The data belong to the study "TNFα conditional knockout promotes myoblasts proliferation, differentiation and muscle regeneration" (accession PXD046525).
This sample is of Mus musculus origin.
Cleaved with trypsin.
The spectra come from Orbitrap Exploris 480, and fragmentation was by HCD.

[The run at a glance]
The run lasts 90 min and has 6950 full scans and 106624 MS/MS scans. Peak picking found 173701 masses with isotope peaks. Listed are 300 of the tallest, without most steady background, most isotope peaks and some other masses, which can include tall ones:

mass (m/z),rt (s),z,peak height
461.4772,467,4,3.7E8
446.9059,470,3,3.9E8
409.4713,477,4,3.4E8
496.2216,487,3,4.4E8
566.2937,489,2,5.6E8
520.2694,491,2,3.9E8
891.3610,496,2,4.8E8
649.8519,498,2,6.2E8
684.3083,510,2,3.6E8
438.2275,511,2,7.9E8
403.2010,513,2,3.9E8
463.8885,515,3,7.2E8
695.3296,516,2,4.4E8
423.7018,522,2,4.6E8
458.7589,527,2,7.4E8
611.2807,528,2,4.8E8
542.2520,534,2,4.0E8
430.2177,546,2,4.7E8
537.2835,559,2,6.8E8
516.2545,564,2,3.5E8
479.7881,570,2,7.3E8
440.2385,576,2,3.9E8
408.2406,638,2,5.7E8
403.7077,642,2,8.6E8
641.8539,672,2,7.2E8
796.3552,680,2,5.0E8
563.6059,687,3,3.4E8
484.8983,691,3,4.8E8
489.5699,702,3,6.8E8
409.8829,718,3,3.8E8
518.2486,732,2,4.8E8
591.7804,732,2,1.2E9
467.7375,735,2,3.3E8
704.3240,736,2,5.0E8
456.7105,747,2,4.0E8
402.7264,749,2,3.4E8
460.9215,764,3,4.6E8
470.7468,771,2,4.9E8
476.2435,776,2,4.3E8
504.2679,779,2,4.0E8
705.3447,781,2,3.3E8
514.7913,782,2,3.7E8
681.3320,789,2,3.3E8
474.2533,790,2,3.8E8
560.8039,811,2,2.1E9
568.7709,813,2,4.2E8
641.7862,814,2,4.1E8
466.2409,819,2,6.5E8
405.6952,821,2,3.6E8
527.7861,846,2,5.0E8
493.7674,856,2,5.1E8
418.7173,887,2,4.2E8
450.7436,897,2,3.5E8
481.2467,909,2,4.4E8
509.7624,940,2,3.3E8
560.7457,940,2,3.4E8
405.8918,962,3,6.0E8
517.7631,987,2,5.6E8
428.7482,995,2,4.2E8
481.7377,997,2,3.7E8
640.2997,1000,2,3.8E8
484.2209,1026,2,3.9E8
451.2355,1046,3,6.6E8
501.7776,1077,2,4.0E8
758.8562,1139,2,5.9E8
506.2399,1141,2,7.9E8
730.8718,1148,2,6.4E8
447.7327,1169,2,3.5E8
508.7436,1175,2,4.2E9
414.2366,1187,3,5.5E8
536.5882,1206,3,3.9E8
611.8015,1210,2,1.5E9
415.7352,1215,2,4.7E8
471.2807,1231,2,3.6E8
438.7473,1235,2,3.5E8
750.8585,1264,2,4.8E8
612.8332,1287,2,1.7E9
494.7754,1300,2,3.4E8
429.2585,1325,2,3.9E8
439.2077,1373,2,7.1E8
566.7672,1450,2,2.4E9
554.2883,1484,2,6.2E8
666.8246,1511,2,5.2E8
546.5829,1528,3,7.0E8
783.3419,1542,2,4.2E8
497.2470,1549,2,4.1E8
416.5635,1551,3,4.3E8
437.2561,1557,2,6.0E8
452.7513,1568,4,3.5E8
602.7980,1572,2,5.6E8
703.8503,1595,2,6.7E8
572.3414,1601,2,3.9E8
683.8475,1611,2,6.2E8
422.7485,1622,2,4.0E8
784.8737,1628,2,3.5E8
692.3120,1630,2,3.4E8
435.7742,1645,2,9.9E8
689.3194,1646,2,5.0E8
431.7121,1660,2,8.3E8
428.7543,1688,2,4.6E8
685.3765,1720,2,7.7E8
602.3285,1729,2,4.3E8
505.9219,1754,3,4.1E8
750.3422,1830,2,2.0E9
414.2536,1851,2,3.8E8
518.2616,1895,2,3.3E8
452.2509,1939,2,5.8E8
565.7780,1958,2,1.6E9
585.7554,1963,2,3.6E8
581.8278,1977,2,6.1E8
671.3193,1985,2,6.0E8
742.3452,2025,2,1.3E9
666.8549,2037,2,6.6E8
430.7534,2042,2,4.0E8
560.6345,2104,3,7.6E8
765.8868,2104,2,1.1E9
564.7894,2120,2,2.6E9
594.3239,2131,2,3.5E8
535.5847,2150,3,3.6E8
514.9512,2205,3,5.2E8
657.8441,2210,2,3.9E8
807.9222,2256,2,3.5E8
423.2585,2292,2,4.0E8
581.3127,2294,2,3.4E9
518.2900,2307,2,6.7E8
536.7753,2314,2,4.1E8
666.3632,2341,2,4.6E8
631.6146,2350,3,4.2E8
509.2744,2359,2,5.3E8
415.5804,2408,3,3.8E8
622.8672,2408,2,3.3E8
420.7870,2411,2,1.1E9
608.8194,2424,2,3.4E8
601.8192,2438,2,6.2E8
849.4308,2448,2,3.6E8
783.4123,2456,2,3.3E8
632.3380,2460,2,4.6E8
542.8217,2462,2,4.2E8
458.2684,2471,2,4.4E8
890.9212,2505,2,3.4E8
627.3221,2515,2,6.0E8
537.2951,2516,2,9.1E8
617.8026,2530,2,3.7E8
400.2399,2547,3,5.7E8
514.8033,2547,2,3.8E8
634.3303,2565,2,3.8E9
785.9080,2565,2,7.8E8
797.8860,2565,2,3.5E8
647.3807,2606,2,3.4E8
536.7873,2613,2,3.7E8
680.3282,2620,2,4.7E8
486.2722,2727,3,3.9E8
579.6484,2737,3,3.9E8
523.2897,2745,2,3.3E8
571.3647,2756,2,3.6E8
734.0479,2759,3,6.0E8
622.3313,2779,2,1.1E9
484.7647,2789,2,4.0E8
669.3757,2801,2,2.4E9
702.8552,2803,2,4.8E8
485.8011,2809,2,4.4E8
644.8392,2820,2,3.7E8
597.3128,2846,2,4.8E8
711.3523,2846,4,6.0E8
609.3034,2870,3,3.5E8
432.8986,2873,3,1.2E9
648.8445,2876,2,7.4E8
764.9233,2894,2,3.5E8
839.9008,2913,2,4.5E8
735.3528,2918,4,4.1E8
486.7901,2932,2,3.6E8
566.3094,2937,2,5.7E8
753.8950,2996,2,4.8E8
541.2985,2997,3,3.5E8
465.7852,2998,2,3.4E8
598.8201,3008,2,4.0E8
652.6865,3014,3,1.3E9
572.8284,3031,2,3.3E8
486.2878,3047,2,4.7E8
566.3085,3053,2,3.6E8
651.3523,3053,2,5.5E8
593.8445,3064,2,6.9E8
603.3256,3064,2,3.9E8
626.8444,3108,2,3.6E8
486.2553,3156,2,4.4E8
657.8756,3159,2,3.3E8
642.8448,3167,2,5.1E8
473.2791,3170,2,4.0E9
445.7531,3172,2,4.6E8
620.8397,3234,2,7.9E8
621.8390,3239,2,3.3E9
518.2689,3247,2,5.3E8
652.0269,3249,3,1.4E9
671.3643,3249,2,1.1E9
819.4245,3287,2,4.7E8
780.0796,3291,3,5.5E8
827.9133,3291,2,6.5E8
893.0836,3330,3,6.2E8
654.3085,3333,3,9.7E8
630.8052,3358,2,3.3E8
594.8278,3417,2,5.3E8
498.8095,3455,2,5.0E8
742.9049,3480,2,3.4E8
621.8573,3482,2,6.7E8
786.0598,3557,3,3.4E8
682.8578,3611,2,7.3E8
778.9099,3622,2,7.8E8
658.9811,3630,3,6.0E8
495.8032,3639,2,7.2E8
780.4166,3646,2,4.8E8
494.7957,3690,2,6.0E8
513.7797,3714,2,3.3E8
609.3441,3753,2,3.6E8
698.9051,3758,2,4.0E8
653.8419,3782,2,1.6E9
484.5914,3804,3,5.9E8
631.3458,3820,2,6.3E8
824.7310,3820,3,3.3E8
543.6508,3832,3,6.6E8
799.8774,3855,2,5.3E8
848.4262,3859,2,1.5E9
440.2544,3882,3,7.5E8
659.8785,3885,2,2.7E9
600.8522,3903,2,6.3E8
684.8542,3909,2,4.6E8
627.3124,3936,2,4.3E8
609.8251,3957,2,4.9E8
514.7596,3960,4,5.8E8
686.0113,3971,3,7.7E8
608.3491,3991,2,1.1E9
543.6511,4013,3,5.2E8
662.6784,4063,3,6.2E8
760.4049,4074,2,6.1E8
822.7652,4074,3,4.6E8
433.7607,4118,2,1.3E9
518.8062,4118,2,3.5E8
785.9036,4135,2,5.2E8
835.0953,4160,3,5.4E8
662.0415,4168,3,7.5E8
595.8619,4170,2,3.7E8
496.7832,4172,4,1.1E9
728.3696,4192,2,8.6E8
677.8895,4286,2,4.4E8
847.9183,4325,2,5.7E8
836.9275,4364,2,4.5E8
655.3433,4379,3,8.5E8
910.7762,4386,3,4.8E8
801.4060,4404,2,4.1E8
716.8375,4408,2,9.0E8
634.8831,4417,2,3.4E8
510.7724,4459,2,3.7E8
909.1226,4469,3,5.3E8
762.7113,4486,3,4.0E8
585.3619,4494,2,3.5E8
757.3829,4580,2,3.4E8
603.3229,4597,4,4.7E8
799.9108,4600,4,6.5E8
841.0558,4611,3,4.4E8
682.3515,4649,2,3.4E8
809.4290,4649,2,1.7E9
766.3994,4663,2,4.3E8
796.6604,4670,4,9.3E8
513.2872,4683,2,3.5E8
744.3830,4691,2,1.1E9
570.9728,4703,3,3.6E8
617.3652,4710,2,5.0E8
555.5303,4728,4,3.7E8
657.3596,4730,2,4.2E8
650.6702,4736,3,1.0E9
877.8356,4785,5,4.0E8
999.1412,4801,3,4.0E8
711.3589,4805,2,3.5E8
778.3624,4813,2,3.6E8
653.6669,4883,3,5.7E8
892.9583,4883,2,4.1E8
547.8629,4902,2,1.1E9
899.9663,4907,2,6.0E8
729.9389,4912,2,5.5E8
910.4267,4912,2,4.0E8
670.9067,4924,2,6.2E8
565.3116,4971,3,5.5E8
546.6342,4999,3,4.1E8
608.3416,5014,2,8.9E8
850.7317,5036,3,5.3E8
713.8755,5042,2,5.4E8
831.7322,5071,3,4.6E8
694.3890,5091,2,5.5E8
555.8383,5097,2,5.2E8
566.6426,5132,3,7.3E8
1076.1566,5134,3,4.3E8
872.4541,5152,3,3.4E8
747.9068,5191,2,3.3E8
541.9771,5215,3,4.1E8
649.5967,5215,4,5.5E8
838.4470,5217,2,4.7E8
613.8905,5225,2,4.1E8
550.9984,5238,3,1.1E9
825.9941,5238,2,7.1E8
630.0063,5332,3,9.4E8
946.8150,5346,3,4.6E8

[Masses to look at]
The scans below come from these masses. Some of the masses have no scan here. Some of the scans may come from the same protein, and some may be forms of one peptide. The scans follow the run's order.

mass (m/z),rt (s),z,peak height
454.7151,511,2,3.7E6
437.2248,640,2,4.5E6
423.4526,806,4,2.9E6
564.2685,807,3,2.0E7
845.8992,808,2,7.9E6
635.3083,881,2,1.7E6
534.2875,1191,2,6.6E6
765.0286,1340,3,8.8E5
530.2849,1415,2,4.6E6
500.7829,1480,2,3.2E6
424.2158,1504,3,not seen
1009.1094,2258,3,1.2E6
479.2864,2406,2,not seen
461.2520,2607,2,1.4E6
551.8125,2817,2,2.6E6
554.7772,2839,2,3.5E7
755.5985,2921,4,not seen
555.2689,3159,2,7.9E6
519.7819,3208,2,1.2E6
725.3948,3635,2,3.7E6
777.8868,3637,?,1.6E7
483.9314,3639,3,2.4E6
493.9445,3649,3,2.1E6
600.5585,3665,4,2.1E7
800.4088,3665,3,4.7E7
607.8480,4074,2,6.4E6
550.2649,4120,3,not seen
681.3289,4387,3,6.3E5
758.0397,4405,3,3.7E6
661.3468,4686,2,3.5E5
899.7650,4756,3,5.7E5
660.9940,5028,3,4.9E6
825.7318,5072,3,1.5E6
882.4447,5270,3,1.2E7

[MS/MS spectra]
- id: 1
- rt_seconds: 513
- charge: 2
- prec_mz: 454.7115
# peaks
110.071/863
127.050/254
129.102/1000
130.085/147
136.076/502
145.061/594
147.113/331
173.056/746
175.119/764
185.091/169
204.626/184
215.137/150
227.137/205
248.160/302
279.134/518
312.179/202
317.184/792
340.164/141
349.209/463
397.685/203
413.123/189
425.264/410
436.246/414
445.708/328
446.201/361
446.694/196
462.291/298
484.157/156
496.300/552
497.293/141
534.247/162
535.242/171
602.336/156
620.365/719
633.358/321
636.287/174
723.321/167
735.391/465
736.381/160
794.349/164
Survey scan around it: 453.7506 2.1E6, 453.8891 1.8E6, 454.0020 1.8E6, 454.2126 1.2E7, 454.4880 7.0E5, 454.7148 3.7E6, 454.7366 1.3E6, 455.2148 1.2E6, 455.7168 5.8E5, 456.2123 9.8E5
Peaks accounted for:
- y1, 175.119
- y2, 312.179
- y3, 425.264
- y4, 496.300
- y5, 633.358
- y5++, 317.184
- b3, 413.123
- b4, 484.157
- parent-H2O++, 445.708
- parent-NH3++, 446.201
- imm. H, 110.071
Leading candidate: C(+57.02)DHALHR (prob. 0.98)

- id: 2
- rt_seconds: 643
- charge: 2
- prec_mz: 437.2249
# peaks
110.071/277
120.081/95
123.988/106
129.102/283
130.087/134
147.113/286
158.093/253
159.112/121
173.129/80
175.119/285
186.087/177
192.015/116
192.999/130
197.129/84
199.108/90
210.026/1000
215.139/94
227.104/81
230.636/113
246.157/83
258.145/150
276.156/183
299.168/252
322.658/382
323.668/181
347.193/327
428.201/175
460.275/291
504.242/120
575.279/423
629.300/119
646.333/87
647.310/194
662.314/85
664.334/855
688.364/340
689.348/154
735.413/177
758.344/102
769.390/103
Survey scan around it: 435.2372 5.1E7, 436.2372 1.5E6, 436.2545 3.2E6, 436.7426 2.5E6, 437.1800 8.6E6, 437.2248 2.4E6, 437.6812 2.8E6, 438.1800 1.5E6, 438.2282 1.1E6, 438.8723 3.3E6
Peaks accounted for:
- y1, 175.119
- y2, 246.157
- y4, 504.242
- y5, 575.279
- y6, 688.364
- b2, 186.087
- b3, 299.168
- a2, 158.093
Leading candidate: NALAEEAR (prob. 0.98)

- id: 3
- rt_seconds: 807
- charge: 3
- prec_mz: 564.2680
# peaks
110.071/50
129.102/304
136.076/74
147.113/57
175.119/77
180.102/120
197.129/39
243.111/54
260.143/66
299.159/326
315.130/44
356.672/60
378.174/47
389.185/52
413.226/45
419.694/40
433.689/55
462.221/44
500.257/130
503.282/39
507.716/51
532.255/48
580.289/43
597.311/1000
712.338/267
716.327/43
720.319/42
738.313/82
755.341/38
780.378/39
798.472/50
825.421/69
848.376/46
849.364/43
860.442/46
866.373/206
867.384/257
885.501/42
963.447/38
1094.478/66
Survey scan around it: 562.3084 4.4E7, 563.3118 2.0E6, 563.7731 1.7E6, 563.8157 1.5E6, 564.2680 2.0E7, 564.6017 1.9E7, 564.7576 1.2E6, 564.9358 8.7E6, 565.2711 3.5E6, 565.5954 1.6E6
Peaks accounted for:
- y1, 175.119
- y3, 413.226
- y4, 500.257
- y5, 597.311
- y5++, 299.159
- y6, 712.338
- y6++, 356.672
- y7, 825.421
- y12++, 716.327
- y13++, 780.378
- b2, 260.143
- b3, 389.185
- b6, 738.313
- b7, 866.373
- b7++, 433.689
- b9, 1094.478
- y5-NH3, 580.289
- int(GEQ), 315.130
- imm. H, 110.071
- imm. Y, 136.076
Leading candidate: MKEYGEQIDPSTHR (prob. 0.99)

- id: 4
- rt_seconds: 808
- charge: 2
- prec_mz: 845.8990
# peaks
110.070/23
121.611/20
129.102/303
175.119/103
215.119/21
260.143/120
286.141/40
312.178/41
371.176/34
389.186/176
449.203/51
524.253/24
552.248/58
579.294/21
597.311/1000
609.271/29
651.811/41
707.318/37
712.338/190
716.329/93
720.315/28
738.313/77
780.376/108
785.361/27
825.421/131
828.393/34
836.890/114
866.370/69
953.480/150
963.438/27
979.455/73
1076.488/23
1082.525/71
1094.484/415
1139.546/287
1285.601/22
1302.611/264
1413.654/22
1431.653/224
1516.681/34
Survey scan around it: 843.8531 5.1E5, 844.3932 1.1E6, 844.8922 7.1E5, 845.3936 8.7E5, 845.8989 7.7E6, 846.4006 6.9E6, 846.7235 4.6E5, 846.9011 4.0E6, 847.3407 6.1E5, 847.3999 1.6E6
Same neutral mass as scan 3, in a different charge state and at about the same time. Shared peaks include scan 3's b7, b9, y1, y5, y6, y7, y12++ and y13++.
Peaks accounted for:
- y1, 175.119
- y2, 312.178
- y5, 597.311
- y6, 712.338
- y7, 825.421
- y8, 953.480
- y9, 1082.525
- y10, 1139.546
- y11, 1302.611
- y11++, 651.811
- y12, 1431.653
- y12++, 716.329
- y13++, 780.376
- b2, 260.143
- b3, 389.186
- b4, 552.248
- b5, 609.271
- b6, 738.313
- b7, 866.370
- b8, 979.455
- b9, 1094.484
- b13, 1516.681
- y12-H2O++, 707.318
- b3-H2O, 371.176
- a4, 524.253
- parent-H2O++, 836.890
- int(PST), 286.141
- imm. H, 110.070
Leading candidate: MKEYGEQIDPSTHR (prob. 0.99)

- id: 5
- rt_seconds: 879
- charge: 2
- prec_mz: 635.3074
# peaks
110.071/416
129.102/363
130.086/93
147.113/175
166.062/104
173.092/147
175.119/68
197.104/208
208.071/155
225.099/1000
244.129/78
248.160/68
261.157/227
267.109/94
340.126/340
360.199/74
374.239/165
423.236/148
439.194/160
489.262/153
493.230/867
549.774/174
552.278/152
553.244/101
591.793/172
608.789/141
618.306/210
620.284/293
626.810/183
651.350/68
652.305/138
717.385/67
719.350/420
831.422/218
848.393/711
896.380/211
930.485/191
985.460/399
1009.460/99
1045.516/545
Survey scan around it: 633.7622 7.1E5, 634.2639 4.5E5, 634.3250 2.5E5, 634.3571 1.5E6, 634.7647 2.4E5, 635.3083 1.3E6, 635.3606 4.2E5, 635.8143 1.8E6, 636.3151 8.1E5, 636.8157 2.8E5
Peaks accounted for:
- y1, 147.113
- y2, 261.157
- y3, 374.239
- y4, 489.262
- y5, 618.306
- y6, 717.385
- y7, 831.422
- y8, 930.485
- y9, 1045.516
- y10++, 591.793
- b2, 225.099
- b3, 340.126
- b4, 439.194
- b5, 553.244
- b6, 652.305
- b8, 896.380
- b9, 1009.460
- y1-H2O, 129.102
- y1-NH3, 130.086
- y2-NH3, 244.129
- a2, 197.104
- imm. H, 110.071
Leading candidate: SHDVNVEDLNK (prob. 0.99)

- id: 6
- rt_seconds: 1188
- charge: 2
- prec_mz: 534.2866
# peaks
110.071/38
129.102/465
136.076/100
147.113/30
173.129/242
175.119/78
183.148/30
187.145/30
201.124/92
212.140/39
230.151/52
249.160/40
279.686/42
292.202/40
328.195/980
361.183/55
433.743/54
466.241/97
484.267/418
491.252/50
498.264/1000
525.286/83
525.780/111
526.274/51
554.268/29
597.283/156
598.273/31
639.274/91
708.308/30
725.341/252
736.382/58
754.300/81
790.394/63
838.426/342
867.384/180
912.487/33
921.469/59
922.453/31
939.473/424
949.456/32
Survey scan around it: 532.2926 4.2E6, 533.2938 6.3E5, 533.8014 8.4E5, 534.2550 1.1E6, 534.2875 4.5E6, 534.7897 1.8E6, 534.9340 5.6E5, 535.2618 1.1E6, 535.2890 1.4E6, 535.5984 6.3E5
Peaks accounted for:
- y1, 175.119
- y4, 466.241
- y5, 597.283
- y6, 725.341
- y7, 838.426
- y8, 939.473
- b2, 230.151
- y6-NH3, 708.308
- y8-H2O, 921.469
- y8-NH3, 922.453
- b2-H2O, 212.140
- parent-H2O++, 525.286
- parent-NH3++, 525.780
Leading candidate: KTIQMGSFR (prob. 0.99)

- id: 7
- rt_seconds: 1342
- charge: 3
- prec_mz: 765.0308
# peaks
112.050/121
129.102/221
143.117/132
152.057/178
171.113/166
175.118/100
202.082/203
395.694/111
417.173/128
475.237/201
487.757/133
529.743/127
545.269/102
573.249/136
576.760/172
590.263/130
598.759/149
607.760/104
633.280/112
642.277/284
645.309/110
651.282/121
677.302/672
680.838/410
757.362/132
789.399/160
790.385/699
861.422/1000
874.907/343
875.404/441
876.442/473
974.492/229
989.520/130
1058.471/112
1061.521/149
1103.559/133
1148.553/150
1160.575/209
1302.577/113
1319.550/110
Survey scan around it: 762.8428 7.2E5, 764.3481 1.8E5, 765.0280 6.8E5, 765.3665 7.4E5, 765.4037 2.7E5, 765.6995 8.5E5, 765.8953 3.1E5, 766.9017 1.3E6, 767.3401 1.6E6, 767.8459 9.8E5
Peaks accounted for:
- y1, 175.118
- y3, 475.237
- y4, 590.263
- y5, 677.302
- y6, 790.385
- y6++, 395.694
- y7, 861.422
- y8, 974.492
- y8++, 487.757
- y9, 1061.521
- y10, 1148.553
- y16++, 874.907
- b2, 202.082
- b4, 417.173
- b5, 545.269
- b10, 1058.471
- b10++, 529.743
- b11++, 573.249
- b13, 1319.550
- y12-NH3++, 645.309
- b12-H2O++, 607.760
- b13-H2O++, 651.282
- y16++ isotope, 875.404
Leading candidate: SNSQKPETDASSSLAISDHYR (prob. 0.99)

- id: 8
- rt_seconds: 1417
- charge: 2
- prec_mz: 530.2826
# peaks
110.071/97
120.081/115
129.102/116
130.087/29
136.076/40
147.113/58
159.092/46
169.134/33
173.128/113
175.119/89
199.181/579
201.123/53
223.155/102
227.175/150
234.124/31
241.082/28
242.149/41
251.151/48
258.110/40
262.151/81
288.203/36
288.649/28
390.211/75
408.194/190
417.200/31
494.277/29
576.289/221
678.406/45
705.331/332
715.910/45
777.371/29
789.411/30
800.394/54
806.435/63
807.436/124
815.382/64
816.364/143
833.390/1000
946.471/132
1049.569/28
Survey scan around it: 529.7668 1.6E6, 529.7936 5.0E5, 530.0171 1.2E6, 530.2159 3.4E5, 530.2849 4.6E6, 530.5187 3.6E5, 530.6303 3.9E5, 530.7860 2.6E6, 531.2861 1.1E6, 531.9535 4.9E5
Peaks accounted for:
- y1, 175.119
- y2, 262.151
- y3, 390.211
- y4, 576.289
- y4++, 288.649
- y5, 705.331
- y6, 833.390
- y6++, 417.200
- y7, 946.471
- b2, 227.175
- y6-H2O, 815.382
- y6-NH3, 816.364
- y6-H2O++, 408.194
- a2, 199.181
- int(IQ), 242.149
- int(QE), 258.110
- imm. W, 159.092
Leading candidate: IIQEWQSR (prob. 0.99)

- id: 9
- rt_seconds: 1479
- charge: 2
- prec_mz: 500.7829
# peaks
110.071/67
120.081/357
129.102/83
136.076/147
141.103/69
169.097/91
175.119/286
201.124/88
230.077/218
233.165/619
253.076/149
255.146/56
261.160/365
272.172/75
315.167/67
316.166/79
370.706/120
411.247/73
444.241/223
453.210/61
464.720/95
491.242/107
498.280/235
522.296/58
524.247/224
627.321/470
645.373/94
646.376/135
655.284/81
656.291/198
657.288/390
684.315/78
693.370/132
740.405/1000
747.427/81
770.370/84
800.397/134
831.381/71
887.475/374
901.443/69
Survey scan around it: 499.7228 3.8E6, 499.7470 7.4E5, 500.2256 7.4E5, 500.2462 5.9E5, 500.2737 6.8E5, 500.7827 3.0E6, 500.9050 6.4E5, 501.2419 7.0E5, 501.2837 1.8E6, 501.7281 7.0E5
Peaks accounted for:
- y1, 175.119
- y3, 411.247
- y4, 498.280
- y5, 627.321
- y6, 740.405
- y6++, 370.706
- y7, 887.475
- y7++, 444.241
- b2, 261.160
- a2, 233.165
- imm. H, 110.071
- imm. F, 120.081
Leading candidate: IFLESHVR (prob. 0.99)
Looks chimeric with: GGDLMAYDR (2+), giving b3 230.077, y3 453.210, y4 524.247, y5 655.284

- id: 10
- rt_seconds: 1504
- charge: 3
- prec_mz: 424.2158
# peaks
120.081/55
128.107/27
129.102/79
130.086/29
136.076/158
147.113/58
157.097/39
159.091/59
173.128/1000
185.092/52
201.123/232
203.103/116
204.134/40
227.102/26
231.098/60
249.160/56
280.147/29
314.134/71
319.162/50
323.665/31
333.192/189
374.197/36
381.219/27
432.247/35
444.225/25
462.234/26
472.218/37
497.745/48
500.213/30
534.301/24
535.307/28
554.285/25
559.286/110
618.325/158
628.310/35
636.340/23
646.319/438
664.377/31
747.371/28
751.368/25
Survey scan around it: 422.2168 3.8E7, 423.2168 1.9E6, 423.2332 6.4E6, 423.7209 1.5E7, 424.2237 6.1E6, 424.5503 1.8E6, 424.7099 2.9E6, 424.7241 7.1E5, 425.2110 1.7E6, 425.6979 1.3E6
Peaks accounted for:
- y1, 147.113
- y5, 636.340
- y8++, 497.745
- y9++, 554.285
- y1-H2O, 129.102
- y1-NH3, 130.086
- y5-H2O, 618.325
- a2, 249.160
- imm. F, 120.081
- imm. Y, 136.076
Leading candidate: YIDDKDVFQK (prob. 0.90)

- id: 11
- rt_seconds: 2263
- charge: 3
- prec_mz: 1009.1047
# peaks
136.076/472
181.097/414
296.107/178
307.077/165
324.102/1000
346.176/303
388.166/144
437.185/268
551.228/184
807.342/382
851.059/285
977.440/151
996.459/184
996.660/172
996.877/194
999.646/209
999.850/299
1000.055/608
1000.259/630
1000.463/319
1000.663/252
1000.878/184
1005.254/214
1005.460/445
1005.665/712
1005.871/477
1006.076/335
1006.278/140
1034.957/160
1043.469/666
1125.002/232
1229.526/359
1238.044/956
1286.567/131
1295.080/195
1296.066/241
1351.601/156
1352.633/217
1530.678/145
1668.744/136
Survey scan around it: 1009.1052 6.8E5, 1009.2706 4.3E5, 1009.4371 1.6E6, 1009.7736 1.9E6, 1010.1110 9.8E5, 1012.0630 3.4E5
Peaks accounted for:
- y6, 807.342
- y12, 1530.678
- y17++, 1043.469
- y18++, 1125.002
- y20++, 1238.044
- y21++, 1295.080
- y22++, 1351.601
- b2, 324.102
- b3, 437.185
- b4, 551.228
- y17-NH3++, 1034.957
- y20-NH3++, 1229.526
- y21-NH3++, 1286.567
- a2, 296.107
- int(C(+57.02)LN), 388.166
- imm. Y, 136.076
Leading candidate: YC(+57.02)LNPEYPELSEPTHNHHPHNYYN (prob. 0.90)

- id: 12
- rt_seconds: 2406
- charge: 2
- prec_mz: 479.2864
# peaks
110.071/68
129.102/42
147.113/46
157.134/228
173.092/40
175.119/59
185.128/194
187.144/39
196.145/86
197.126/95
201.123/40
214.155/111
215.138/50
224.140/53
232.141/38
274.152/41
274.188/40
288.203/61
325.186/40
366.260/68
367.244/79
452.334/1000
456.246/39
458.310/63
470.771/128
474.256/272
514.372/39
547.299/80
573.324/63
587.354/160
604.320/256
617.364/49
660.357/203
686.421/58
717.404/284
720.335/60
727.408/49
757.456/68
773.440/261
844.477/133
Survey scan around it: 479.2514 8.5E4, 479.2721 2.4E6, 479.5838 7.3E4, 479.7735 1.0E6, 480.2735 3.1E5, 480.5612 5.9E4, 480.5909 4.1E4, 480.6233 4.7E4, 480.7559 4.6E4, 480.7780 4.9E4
Peaks accounted for:
- y1, 147.113
- y4, 474.256
- y5, 573.324
- y6, 660.357
- y7, 773.440
- y8, 844.477
- b2, 185.128
- y1-H2O, 129.102
- y4-H2O, 456.246
- a2, 157.134
- parent-NH3++, 470.771
Leading candidate: LALSVPTEK (prob. 0.99)

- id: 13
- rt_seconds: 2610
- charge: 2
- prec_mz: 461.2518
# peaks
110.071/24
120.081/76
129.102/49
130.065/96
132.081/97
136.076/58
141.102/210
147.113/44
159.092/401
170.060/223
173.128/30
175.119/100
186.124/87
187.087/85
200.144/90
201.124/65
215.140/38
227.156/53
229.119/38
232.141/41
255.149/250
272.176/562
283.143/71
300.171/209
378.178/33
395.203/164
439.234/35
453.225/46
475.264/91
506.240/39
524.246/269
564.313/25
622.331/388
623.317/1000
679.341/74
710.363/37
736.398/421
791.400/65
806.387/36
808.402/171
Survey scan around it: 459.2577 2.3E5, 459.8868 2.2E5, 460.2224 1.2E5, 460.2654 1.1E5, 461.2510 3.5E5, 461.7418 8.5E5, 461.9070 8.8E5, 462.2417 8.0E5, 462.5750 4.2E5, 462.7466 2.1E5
Peaks accounted for:
- y1, 175.119
- y4, 475.264
- y5, 622.331
- b2, 300.171
- a2, 272.176
- int(WFAT), 506.240
- imm. F, 120.081
- imm. W, 159.092
Leading candidate: IWFATQR (prob. 0.65)

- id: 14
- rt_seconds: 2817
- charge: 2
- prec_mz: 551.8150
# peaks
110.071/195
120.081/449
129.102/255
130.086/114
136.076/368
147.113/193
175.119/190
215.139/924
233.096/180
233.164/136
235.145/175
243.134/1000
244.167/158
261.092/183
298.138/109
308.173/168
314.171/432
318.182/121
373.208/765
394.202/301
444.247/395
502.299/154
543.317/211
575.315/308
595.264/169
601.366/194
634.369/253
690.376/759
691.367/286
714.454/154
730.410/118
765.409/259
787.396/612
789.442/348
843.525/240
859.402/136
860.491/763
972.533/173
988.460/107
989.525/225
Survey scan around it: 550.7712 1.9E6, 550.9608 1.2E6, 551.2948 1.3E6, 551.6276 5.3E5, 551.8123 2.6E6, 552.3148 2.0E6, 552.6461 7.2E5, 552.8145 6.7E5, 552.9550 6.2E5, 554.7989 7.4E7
Peaks accounted for:
- y1, 147.113
- y3, 373.208
- y4, 444.247
- y5, 543.317
- y6, 690.376
- y7, 789.442
- y8, 860.491
- y9, 989.525
- b2, 243.134
- b3, 314.171
- b7, 730.410
- y1-H2O, 129.102
- y1-NH3, 130.086
- a2, 215.139
- int(APE), 298.138
- int(AVF), 318.182
- imm. F, 120.081
Leading candidate: LEAVFVAPEK (prob. 0.90)

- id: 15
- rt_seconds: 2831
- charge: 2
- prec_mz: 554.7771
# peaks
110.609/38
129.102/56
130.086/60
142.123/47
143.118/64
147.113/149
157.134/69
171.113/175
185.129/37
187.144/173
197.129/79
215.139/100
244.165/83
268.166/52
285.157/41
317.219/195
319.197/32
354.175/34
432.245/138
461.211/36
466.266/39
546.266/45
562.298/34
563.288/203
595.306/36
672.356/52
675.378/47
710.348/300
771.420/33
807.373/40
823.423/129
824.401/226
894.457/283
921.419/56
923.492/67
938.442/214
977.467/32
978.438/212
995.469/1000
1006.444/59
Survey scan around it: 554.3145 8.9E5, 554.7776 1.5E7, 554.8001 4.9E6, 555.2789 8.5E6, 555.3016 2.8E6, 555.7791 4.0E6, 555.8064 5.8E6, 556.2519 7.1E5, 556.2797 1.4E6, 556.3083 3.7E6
Peaks accounted for:
- y1, 147.113
- y3, 317.219
- y4, 432.245
- y5, 563.288
- y7, 824.401
- y8, 938.442
- y9, 995.469
- b2, 171.113
- b3, 285.157
- b5, 546.266
- y1-H2O, 129.102
- y1-NH3, 130.086
- y7-NH3, 807.373
- y8-NH3, 921.419
- y8-NH3++, 461.211
- y9-NH3, 978.438
- a2, 143.118
Leading candidate: IGNNFMDGLK (prob. 0.99)
Looks chimeric with: ITALDEFATK (2+), giving b2 215.139, y3 319.197, y4 466.266, y5 595.306, y7 823.423, y8 894.457

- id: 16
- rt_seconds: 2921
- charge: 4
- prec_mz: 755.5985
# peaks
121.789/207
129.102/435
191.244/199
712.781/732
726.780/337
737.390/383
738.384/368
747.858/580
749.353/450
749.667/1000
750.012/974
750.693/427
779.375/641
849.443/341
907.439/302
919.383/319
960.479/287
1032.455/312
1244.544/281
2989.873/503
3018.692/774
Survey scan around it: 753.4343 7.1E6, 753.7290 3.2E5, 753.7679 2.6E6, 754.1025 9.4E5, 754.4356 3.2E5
Peaks accounted for: no ion series assigned
Leading candidate: no confident match

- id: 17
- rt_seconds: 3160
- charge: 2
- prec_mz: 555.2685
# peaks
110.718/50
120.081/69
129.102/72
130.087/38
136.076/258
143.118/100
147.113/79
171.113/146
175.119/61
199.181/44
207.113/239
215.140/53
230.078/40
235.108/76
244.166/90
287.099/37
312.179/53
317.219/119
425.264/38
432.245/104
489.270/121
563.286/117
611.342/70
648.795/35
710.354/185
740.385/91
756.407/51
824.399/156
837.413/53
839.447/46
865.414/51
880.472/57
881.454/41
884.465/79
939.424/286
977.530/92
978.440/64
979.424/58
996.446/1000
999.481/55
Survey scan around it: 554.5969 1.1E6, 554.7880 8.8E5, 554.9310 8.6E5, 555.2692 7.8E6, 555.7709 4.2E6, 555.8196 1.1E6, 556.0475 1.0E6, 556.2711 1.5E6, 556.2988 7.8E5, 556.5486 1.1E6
Against scan 15, this peptide measures about 0.98 Da heavier. Shared peaks include that scan's b2, y1, y3, y4, y5 and y7. Shifted by that mass: scan 15's y8 to 939.424, y9 to 996.446.
Peaks accounted for:
- y1, 147.113
- y3, 317.219
- y4, 432.245
- y5, 563.286
- y6, 710.354
- y7, 824.399
- y8, 939.424
- y9, 996.446
- b2, 171.113
- y1-H2O, 129.102
- y1-NH3, 130.087
- y9-H2O, 978.440
- y9-NH3, 979.424
- a2, 143.118
- int(N(+0.98)N), 230.078
- int(GN(+0.98)N), 287.099
- imm. F, 120.081
Leading candidate: IGN(+0.98)NFMDGLK (prob. 0.90); else IGNN(+0.98)FMDGLK (prob. 0.05)
The doubt is over which residue is modified.

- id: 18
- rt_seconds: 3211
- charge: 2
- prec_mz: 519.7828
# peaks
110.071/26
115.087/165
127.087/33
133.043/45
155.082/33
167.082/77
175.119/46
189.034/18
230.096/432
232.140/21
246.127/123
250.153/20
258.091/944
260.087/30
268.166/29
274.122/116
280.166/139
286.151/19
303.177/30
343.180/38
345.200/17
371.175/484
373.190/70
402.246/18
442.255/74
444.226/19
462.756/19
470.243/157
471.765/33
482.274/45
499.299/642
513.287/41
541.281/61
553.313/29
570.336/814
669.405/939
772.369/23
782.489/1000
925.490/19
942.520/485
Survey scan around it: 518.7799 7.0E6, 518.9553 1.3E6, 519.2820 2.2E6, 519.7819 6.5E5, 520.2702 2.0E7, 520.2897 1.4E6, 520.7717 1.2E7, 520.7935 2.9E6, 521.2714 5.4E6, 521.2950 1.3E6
Peaks accounted for: no ion series assigned
Leading candidate: no peptide assigned

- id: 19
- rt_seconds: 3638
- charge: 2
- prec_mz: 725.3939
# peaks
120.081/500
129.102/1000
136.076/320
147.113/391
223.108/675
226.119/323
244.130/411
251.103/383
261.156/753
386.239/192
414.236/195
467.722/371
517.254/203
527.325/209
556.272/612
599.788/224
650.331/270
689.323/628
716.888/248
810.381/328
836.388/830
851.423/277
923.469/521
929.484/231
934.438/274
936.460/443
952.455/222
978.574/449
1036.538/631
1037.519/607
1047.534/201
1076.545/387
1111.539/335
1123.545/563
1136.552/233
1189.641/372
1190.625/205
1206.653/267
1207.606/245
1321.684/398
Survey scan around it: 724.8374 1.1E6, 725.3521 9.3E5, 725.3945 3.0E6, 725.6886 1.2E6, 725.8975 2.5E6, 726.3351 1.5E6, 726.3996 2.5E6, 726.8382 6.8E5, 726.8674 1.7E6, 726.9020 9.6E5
Peaks accounted for:
- y1, 147.113
- y2, 261.156
- y6, 810.381
- y7, 923.469
- y8, 1036.538
- y10, 1206.653
- y11, 1321.684
- b2, 244.130
- b4, 414.236
- b5, 527.325
- b8, 929.484
- b9, 1076.545
- b10, 1189.641
- y1-H2O, 129.102
- b2-H2O, 226.119
- a4, 386.239
- parent-NH3++, 716.888
- imm. F, 120.081
Leading candidate: KDGIILC(+57.02)EFINK (prob. 0.99)

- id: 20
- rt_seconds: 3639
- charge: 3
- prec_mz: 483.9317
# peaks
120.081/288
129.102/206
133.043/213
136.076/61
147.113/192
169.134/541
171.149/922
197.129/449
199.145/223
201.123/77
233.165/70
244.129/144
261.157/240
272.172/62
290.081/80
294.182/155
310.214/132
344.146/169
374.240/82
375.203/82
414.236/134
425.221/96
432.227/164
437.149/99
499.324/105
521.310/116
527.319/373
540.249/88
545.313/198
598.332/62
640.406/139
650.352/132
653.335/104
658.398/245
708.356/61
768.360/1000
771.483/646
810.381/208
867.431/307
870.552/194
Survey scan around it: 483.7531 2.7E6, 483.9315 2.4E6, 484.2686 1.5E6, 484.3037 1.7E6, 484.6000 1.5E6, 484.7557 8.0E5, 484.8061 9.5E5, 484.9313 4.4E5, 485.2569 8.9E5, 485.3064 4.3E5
Same neutral mass as scan 19, in a different charge state and at about the same time. Recurring here: that scan's b2, b4, b5, y1, y2 and y6.
Peaks accounted for:
- y1, 147.113
- y2, 261.157
- y3, 374.240
- y4, 521.310
- y5, 650.352
- y6, 810.381
- b2, 244.129
- b4, 414.236
- b5, 527.319
- b6, 640.406
- y1-H2O, 129.102
- a5, 499.324
- int(FIN), 375.203
- int(C(+57.02)EF), 437.149
- imm. F, 120.081
- imm. C(cam), 133.043
Leading candidate: KDGIILC(+57.02)EFINK (prob. 0.99)

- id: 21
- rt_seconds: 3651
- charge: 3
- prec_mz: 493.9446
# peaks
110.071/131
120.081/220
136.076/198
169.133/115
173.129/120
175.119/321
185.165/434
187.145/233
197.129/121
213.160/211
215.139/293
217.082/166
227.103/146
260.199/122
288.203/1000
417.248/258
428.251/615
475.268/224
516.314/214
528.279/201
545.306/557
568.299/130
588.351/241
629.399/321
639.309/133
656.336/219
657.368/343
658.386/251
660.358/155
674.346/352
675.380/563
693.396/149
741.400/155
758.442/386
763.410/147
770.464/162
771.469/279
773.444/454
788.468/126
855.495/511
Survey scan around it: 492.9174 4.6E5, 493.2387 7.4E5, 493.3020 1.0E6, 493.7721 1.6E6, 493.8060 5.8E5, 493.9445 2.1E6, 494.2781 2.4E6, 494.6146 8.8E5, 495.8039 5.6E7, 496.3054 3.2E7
Peaks accounted for:
- y1, 175.119
- y2, 288.203
- y3, 417.248
- y4, 545.306
- y5, 674.346
- b6, 693.396
- y4-NH3, 528.279
- y5-H2O, 656.336
- b4-H2O, 475.268
- b5-H2O, 588.351
- b6-H2O, 675.380
- b7-H2O, 788.468
- a2, 215.139
- imm. H, 110.071
Leading candidate: ELLHLSIEQEIR (prob. 0.99)
Looks chimeric with: MPELIDIR (2+), giving y4 516.314, y5 629.399, y6 758.442, y7 855.495

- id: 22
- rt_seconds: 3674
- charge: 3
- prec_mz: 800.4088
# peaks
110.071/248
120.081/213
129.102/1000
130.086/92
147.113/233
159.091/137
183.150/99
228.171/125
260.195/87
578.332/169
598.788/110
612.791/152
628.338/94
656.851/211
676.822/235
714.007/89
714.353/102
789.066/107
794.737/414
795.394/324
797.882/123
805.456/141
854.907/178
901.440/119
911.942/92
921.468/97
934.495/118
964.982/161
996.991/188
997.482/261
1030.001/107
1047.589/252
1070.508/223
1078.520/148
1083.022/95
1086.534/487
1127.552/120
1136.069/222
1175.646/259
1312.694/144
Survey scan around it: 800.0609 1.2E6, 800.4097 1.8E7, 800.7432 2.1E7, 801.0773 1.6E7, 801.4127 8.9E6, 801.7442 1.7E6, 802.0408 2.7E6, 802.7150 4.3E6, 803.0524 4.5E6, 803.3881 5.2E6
Peaks accounted for:
- y1, 147.113
- y2, 260.195
- y5, 578.332
- y7, 805.456
- y8, 934.495
- y9, 1047.589
- y10, 1175.646
- y11, 1312.694
- y11++, 656.851
- y15++, 921.468
- y16++, 964.982
- y18++, 1086.534
- y19++, 1136.069
- b2, 228.171
- b8, 901.440
- b10++, 612.791
- b11++, 676.822
- b13++, 797.882
- b14++, 854.907
- b17++, 996.991
- b18++, 1070.508
- y1-H2O, 129.102
- y1-NH3, 130.086
- y19-NH3++, 1127.552
- parent-NH3+++, 794.737
- imm. H, 110.071
- imm. F, 120.081
- imm. W, 159.091
Leading candidate: KVNESTQNWHQLENIGNFIK (prob. 0.99)

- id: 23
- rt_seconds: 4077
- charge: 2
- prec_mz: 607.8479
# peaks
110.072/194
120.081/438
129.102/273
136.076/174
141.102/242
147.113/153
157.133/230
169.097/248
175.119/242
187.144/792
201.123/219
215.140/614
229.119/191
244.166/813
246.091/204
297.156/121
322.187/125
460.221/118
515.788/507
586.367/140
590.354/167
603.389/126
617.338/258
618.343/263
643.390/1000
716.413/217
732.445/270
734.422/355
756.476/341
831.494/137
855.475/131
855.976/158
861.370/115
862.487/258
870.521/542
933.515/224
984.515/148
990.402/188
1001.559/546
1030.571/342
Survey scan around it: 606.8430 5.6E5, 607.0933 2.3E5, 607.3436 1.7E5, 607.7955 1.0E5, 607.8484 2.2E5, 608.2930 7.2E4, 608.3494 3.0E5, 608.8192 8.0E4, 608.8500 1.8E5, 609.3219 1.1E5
Peaks accounted for: no ion series assigned
Leading candidate: unknown
Part of the spectrum fits: TLMNLGGLAVAR (2+), giving y1 175.119, b2 215.140, b4 460.221, y6 586.367, y7 643.390, y8 756.476, y9 870.521, y10 1001.559

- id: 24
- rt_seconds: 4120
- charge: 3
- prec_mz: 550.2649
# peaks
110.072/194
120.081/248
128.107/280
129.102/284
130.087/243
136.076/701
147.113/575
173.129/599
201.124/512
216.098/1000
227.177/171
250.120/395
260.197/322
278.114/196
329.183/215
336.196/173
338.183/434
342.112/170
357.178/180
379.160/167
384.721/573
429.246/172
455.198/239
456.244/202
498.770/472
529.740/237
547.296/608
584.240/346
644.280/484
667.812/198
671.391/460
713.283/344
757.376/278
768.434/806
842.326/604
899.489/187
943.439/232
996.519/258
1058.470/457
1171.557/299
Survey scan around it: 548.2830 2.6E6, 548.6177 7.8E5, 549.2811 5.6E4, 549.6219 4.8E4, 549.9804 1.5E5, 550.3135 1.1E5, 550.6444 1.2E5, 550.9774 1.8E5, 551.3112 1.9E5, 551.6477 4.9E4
Peaks accounted for:
- y1, 147.113
- y5, 644.280
- y6, 757.376
- y7, 943.439
- y8, 1058.470
- y8++, 529.740
- y9, 1171.557
- y10++, 667.812
- b2, 201.124
- y1-H2O, 129.102
- y1-NH3, 130.087
- a2, 173.129
- int(TNY), 379.160
- imm. H, 110.072
- imm. Y, 136.076
Leading candidate: VTNYLDWIHDNMK (prob. 0.99)

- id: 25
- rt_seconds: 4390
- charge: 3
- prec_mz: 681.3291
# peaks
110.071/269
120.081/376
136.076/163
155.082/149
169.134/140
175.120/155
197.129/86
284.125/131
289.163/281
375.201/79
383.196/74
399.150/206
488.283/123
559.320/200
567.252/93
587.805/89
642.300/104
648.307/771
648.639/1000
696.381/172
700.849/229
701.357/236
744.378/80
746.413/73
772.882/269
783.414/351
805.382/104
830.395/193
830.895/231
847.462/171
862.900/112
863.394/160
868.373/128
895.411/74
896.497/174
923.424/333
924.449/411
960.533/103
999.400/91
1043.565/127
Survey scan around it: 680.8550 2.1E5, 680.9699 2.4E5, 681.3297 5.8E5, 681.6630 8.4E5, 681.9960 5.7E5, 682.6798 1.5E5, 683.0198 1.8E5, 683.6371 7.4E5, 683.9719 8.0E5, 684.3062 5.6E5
Peaks accounted for:
- y1, 175.120
- y3, 375.201
- y4, 488.283
- y5, 559.320
- y6, 696.381
- y7, 783.414
- y8, 896.497
- y9, 1043.565
- y10++, 587.805
- y12++, 700.849
- y13++, 744.378
- y14++, 772.882
- y15++, 830.395
- y17++, 923.424
- y18+++, 648.307
- b2, 197.129
- b4, 383.196
- b9, 868.373
- b10, 999.400
- a2, 169.134
- int(PG), 155.082
- int(PGE), 284.125
- int(PGEN(+0.98)), 399.150
- imm. H, 110.071
- imm. F, 120.081
- y18+++ isotope, 648.639
- y12++ isotope, 701.357
- y15++ isotope, 830.895
Leading candidate: VPGEN(+0.98)GSPEMFLSHALAER (prob. 0.99)

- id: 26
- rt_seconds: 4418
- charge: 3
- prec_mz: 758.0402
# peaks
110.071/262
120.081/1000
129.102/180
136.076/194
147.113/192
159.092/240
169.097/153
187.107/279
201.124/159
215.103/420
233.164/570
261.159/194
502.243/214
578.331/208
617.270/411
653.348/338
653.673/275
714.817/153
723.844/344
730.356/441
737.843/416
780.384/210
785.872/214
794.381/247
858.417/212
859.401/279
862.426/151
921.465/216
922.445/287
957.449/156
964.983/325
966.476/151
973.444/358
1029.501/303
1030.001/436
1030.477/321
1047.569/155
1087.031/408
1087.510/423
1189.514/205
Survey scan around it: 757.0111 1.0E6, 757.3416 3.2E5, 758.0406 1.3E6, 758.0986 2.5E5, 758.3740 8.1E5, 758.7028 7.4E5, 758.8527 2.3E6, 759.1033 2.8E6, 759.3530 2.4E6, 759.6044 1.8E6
Compared with scan 22, this peptide measures about 127.11 Da lighter. Recurring here: scan 22's y1, y5, y9, y15++ and y16++.
Peaks accounted for:
- y1, 147.113
- y4++, 261.159
- y5, 578.331
- y9, 1047.569
- y15++, 921.465
- y16++, 964.983
- y17++, 1029.501
- y18++, 1087.031
- b2, 215.103
- y1-H2O, 129.102
- y14-NH3++, 862.426
- a2, 187.107
- imm. H, 110.071
- imm. F, 120.081
- imm. W, 159.092
- y17++ isotope, 1030.001
Leading candidate: VN(+0.98)ESTQNWHQLENIGNFIK (prob. 0.90)

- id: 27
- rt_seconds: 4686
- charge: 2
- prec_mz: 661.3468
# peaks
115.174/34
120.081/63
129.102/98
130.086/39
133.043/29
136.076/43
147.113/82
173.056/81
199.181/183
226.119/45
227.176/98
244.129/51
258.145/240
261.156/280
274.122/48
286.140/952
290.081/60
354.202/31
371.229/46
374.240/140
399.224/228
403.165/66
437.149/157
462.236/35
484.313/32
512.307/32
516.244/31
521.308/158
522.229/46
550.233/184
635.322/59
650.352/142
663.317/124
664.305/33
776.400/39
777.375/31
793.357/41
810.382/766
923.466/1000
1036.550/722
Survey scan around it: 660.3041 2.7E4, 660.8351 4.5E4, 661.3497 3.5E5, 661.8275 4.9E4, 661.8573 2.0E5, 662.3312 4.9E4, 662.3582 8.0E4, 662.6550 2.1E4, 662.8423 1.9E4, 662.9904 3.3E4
Compared with scan 19, this peptide measures about 128.09 Da lighter. Recurring here: scan 19's y1, y2, y6, y7 and y8. Moved by the same mass: scan 19's b4 to 286.140 (b3 here), b5 to 399.224 (b4 here).
Peaks accounted for:
- y1, 147.113
- y2, 261.156
- y3, 374.240
- y4, 521.308
- y5, 650.352
- y6, 810.382
- y7, 923.466
- y7++, 462.236
- y8, 1036.550
- b2, 173.056
- b3, 286.140
- b4, 399.224
- b5, 512.307
- y1-H2O, 129.102
- y1-NH3, 130.086
- y2-NH3, 244.129
- y6-NH3, 793.357
- a3, 258.145
- a4, 371.229
- a5, 484.313
- int(II-CO), 199.181
- int(II), 227.176
- int(LC(+57.02)), 274.122
- int(C(+57.02)E), 290.081
- int(LC(+57.02)E), 403.165
- int(C(+57.02)EF), 437.149
- int(LC(+57.02)EF), 550.233
- imm. F, 120.081
- imm. C(cam), 133.043
Leading candidate: DGIILC(+57.02)EFINK (prob. 0.99)

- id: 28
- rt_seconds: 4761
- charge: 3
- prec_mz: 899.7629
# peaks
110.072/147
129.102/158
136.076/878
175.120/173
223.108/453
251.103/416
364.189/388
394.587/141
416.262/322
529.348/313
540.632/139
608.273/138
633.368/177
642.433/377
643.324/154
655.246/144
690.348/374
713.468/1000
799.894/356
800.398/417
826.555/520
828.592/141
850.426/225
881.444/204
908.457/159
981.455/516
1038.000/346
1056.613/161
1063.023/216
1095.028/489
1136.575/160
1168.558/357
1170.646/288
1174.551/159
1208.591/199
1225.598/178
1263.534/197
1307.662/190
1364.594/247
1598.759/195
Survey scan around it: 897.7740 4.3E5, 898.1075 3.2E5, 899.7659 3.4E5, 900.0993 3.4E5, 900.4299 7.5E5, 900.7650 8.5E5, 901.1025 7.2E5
Peaks accounted for:
- y1, 175.120
- y3, 416.262
- y4, 529.348
- y5, 642.433
- y6, 713.468
- y7, 826.555
- y10, 1170.646
- b10, 1263.534
- imm. H, 110.072
- imm. Y, 136.076
Leading candidate: YIVHEEFDDDTYDNDIALLQLR (prob. 0.90)

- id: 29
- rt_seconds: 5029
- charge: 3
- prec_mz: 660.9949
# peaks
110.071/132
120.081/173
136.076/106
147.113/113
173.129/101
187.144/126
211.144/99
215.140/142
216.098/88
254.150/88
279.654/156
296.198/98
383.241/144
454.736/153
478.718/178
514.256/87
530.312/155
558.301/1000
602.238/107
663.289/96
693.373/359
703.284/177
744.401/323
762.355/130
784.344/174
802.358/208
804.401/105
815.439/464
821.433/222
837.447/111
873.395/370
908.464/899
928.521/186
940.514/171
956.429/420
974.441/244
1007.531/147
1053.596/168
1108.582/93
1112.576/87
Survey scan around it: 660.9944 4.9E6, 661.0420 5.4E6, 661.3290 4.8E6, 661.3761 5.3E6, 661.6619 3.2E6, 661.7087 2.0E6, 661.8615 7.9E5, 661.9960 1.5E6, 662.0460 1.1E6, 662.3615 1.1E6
Peaks accounted for:
- y1, 147.113
- y3, 383.241
- y4, 530.312
- y5, 693.373
- y6, 821.433
- y7, 908.464
- y7++, 454.736
- y8, 1007.531
- y9, 1108.582
- y6-NH3, 804.401
- b7-NH3, 784.344
- b9-NH3, 956.429
- b9-NH3++, 478.718
- int(SQ), 216.098
- imm. H, 110.071
- imm. F, 120.081
- imm. Y, 136.076
Leading candidate: NMFHATVATVSQYFHVK picked at isotope +1 (prob. 0.90)
Looks chimeric with: ITVAALDAANLLASVPASQR (3+), giving b2 215.140, y5 558.301, y7 744.401, y8 815.439, y9 928.521, b10 940.514, b11 1053.596

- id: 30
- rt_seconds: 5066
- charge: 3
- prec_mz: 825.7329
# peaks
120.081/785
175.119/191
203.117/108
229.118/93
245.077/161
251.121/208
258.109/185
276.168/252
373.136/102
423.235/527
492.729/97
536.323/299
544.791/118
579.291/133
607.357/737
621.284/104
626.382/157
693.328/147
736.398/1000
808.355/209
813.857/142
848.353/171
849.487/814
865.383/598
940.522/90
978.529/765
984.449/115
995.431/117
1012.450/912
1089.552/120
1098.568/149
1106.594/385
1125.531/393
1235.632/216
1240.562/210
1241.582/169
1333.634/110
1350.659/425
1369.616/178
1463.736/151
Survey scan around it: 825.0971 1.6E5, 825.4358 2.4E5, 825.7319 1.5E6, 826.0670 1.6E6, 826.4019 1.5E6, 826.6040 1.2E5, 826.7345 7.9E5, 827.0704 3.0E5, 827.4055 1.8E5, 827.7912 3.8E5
Peaks accounted for:
- y1, 175.119
- y2, 276.168
- y3, 423.235
- y4, 536.323
- y5, 607.357
- y6, 736.398
- y7, 849.487
- y8, 978.529
- y9, 1106.594
- y10, 1235.632
- y11, 1350.659
- y12, 1463.736
- b5, 579.291
- b6, 693.328
- b7, 808.355
- b8, 865.383
- b9, 1012.450
- b10, 1125.531
- b11, 1240.562
- b12, 1369.616
- b14++, 813.857
- y3-H2O++, 203.117
- y9-NH3, 1089.552
- y9-H2O++, 544.791
- y11-NH3, 1333.634
- b8-NH3, 848.353
- b9-NH3, 995.431
- a9, 984.449
- int(LD), 229.118
- int(DE), 245.077
- int(EQ), 258.109
- int(DEQ), 373.136
- imm. F, 120.081
Leading candidate: LHDVNNDGFLDEQELEALFTR (prob. 0.99)

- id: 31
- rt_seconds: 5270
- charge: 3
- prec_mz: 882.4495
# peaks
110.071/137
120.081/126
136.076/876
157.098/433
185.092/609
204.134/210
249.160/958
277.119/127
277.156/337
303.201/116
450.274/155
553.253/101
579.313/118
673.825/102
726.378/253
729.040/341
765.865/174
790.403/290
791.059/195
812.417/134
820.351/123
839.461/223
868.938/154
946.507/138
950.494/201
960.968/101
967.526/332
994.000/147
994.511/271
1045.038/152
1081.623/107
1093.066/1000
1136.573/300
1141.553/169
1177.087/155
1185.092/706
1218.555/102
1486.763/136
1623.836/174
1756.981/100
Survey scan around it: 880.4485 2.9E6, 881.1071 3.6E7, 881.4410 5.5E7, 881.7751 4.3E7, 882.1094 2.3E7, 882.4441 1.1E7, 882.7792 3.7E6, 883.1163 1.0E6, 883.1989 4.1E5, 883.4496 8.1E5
Peaks accounted for:
- y2, 204.134
- y3, 303.201
- y4, 450.274
- y5, 579.313
- y6, 726.378
- y7, 839.461
- y8, 967.526
- y12, 1486.763
- y13, 1623.836
- y13++, 812.417
- y14++, 868.938
- y15++, 950.494
- y16++, 994.000
- y18++, 1093.066
- y19++, 1136.573
- y20++, 1185.092
- y20+++, 790.403
- b2, 277.156
- b10-H2O, 1141.553
- a2, 249.160
- int(VG), 157.098
- int(PS), 185.092
- int(FE), 277.119
- imm. H, 110.071
- imm. F, 120.081
- imm. Y, 136.076
Leading candidate: LYPSPTSYIHENYLQLFEFVGK (prob. 0.99)

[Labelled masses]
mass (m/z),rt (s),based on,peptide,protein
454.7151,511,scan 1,C(+57.02)DHALHR,Cnpy2
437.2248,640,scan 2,NALAEEAR,Uaca
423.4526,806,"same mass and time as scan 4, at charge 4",MKEYGEQIDPSTHR,Cnpy2
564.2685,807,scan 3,MKEYGEQIDPSTHR,Cnpy2
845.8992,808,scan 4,MKEYGEQIDPSTHR,Cnpy2
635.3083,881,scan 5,SHDVNVEDLNK,Uaca
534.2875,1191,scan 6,KTIQMGSFR,Cnpy2
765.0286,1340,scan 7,SNSQKPETDASSSLAISDHYR,Styxl2
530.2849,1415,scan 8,IIQEWQSR,Styxl2
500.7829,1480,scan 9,IFLESHVR,Cul2
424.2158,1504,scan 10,YIDDKDVFQK,Cul2
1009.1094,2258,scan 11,YC(+57.02)LNPEYPELSEPTHNHHPHNYYN,Cnn1
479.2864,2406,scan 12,LALSVPTEK,Uaca
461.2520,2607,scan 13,IWFATQR (uncertain),-
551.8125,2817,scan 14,LEAVFVAPEK,Uaca
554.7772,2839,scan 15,IGNNFMDGLK,Cnn1
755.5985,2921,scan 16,unlabelled,-
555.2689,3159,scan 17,IGN(+0.98)NFMDGLK (site uncertain),Cnn1
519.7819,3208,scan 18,unlabelled,-
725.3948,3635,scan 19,KDGIILC(+57.02)EFINK,Cnn1
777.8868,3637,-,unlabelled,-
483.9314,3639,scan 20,KDGIILC(+57.02)EFINK,Cnn1
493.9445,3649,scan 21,ELLHLSIEQEIR,Uaca
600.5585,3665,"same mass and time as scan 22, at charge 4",KVNESTQNWHQLENIGNFIK,Cnn1
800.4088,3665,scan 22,KVNESTQNWHQLENIGNFIK,Cnn1
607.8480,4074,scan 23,unlabelled,-
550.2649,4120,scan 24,VTNYLDWIHDNMK,Plat
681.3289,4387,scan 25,VPGEN(+0.98)GSPEMFLSHALAER,Zhx3
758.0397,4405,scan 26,VN(+0.98)ESTQNWHQLENIGNFIK,Cnn1
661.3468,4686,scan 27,DGIILC(+57.02)EFINK,Cnn1
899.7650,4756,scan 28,YIVHEEFDDDTYDNDIALLQLR,Plat
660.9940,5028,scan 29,NMFHATVATVSQYFHVK picked at isotope +1,Ifi211 (or a close relative)
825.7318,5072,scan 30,LHDVNNDGFLDEQELEALFTR,Nucb2
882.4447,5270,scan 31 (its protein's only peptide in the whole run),LYPSPTSYIHENYLQLFEFVGK,Ube3b (rests on one peptide)

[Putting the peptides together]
- Scans 1, 3, 4 and 6: 3 peptides of Protein canopy homolog 2 (Cnpy2, Q9QXT0). These scans cover residues 49-57, 89-102 and 171-177 of its 182 residues.
- Scans 2, 5, 12, 14 and 21: 5 peptides of Uveal autoantigen with coiled-coil domains and ankyrin repeats (Uaca, Q8CGB3). These scans cover residues 628-636, 758-768, 801-810, 1050-1057 and 1271-1282 of its 1411 residues.
- Scans 7 and 8: 2 peptides of Serine/threonine/tyrosine-interacting-like protein 2 (Styxl2, Q148W8). These scans cover residues 388-395 and 883-903 of its 1138 residues.
- Scans 9 and 10: 2 peptides of Cullin-2 (Cul2, Q9D4H8). These scans cover residues 63-70 and 424-433 of its 745 residues.
- Scans 11, 15, 17, 19, 20, 22, 26 and 27: 6 peptides of Calponin-1 (Cnn1, Q08091). These scans cover residues 46-66, 74-93 and 272-295 of its 297 residues.
- Scans 24 and 28: 2 peptides of Tissue-type plasminogen activator (Plat, P11214). These scans cover residues 390-411 and 546-558 of its 559 residues.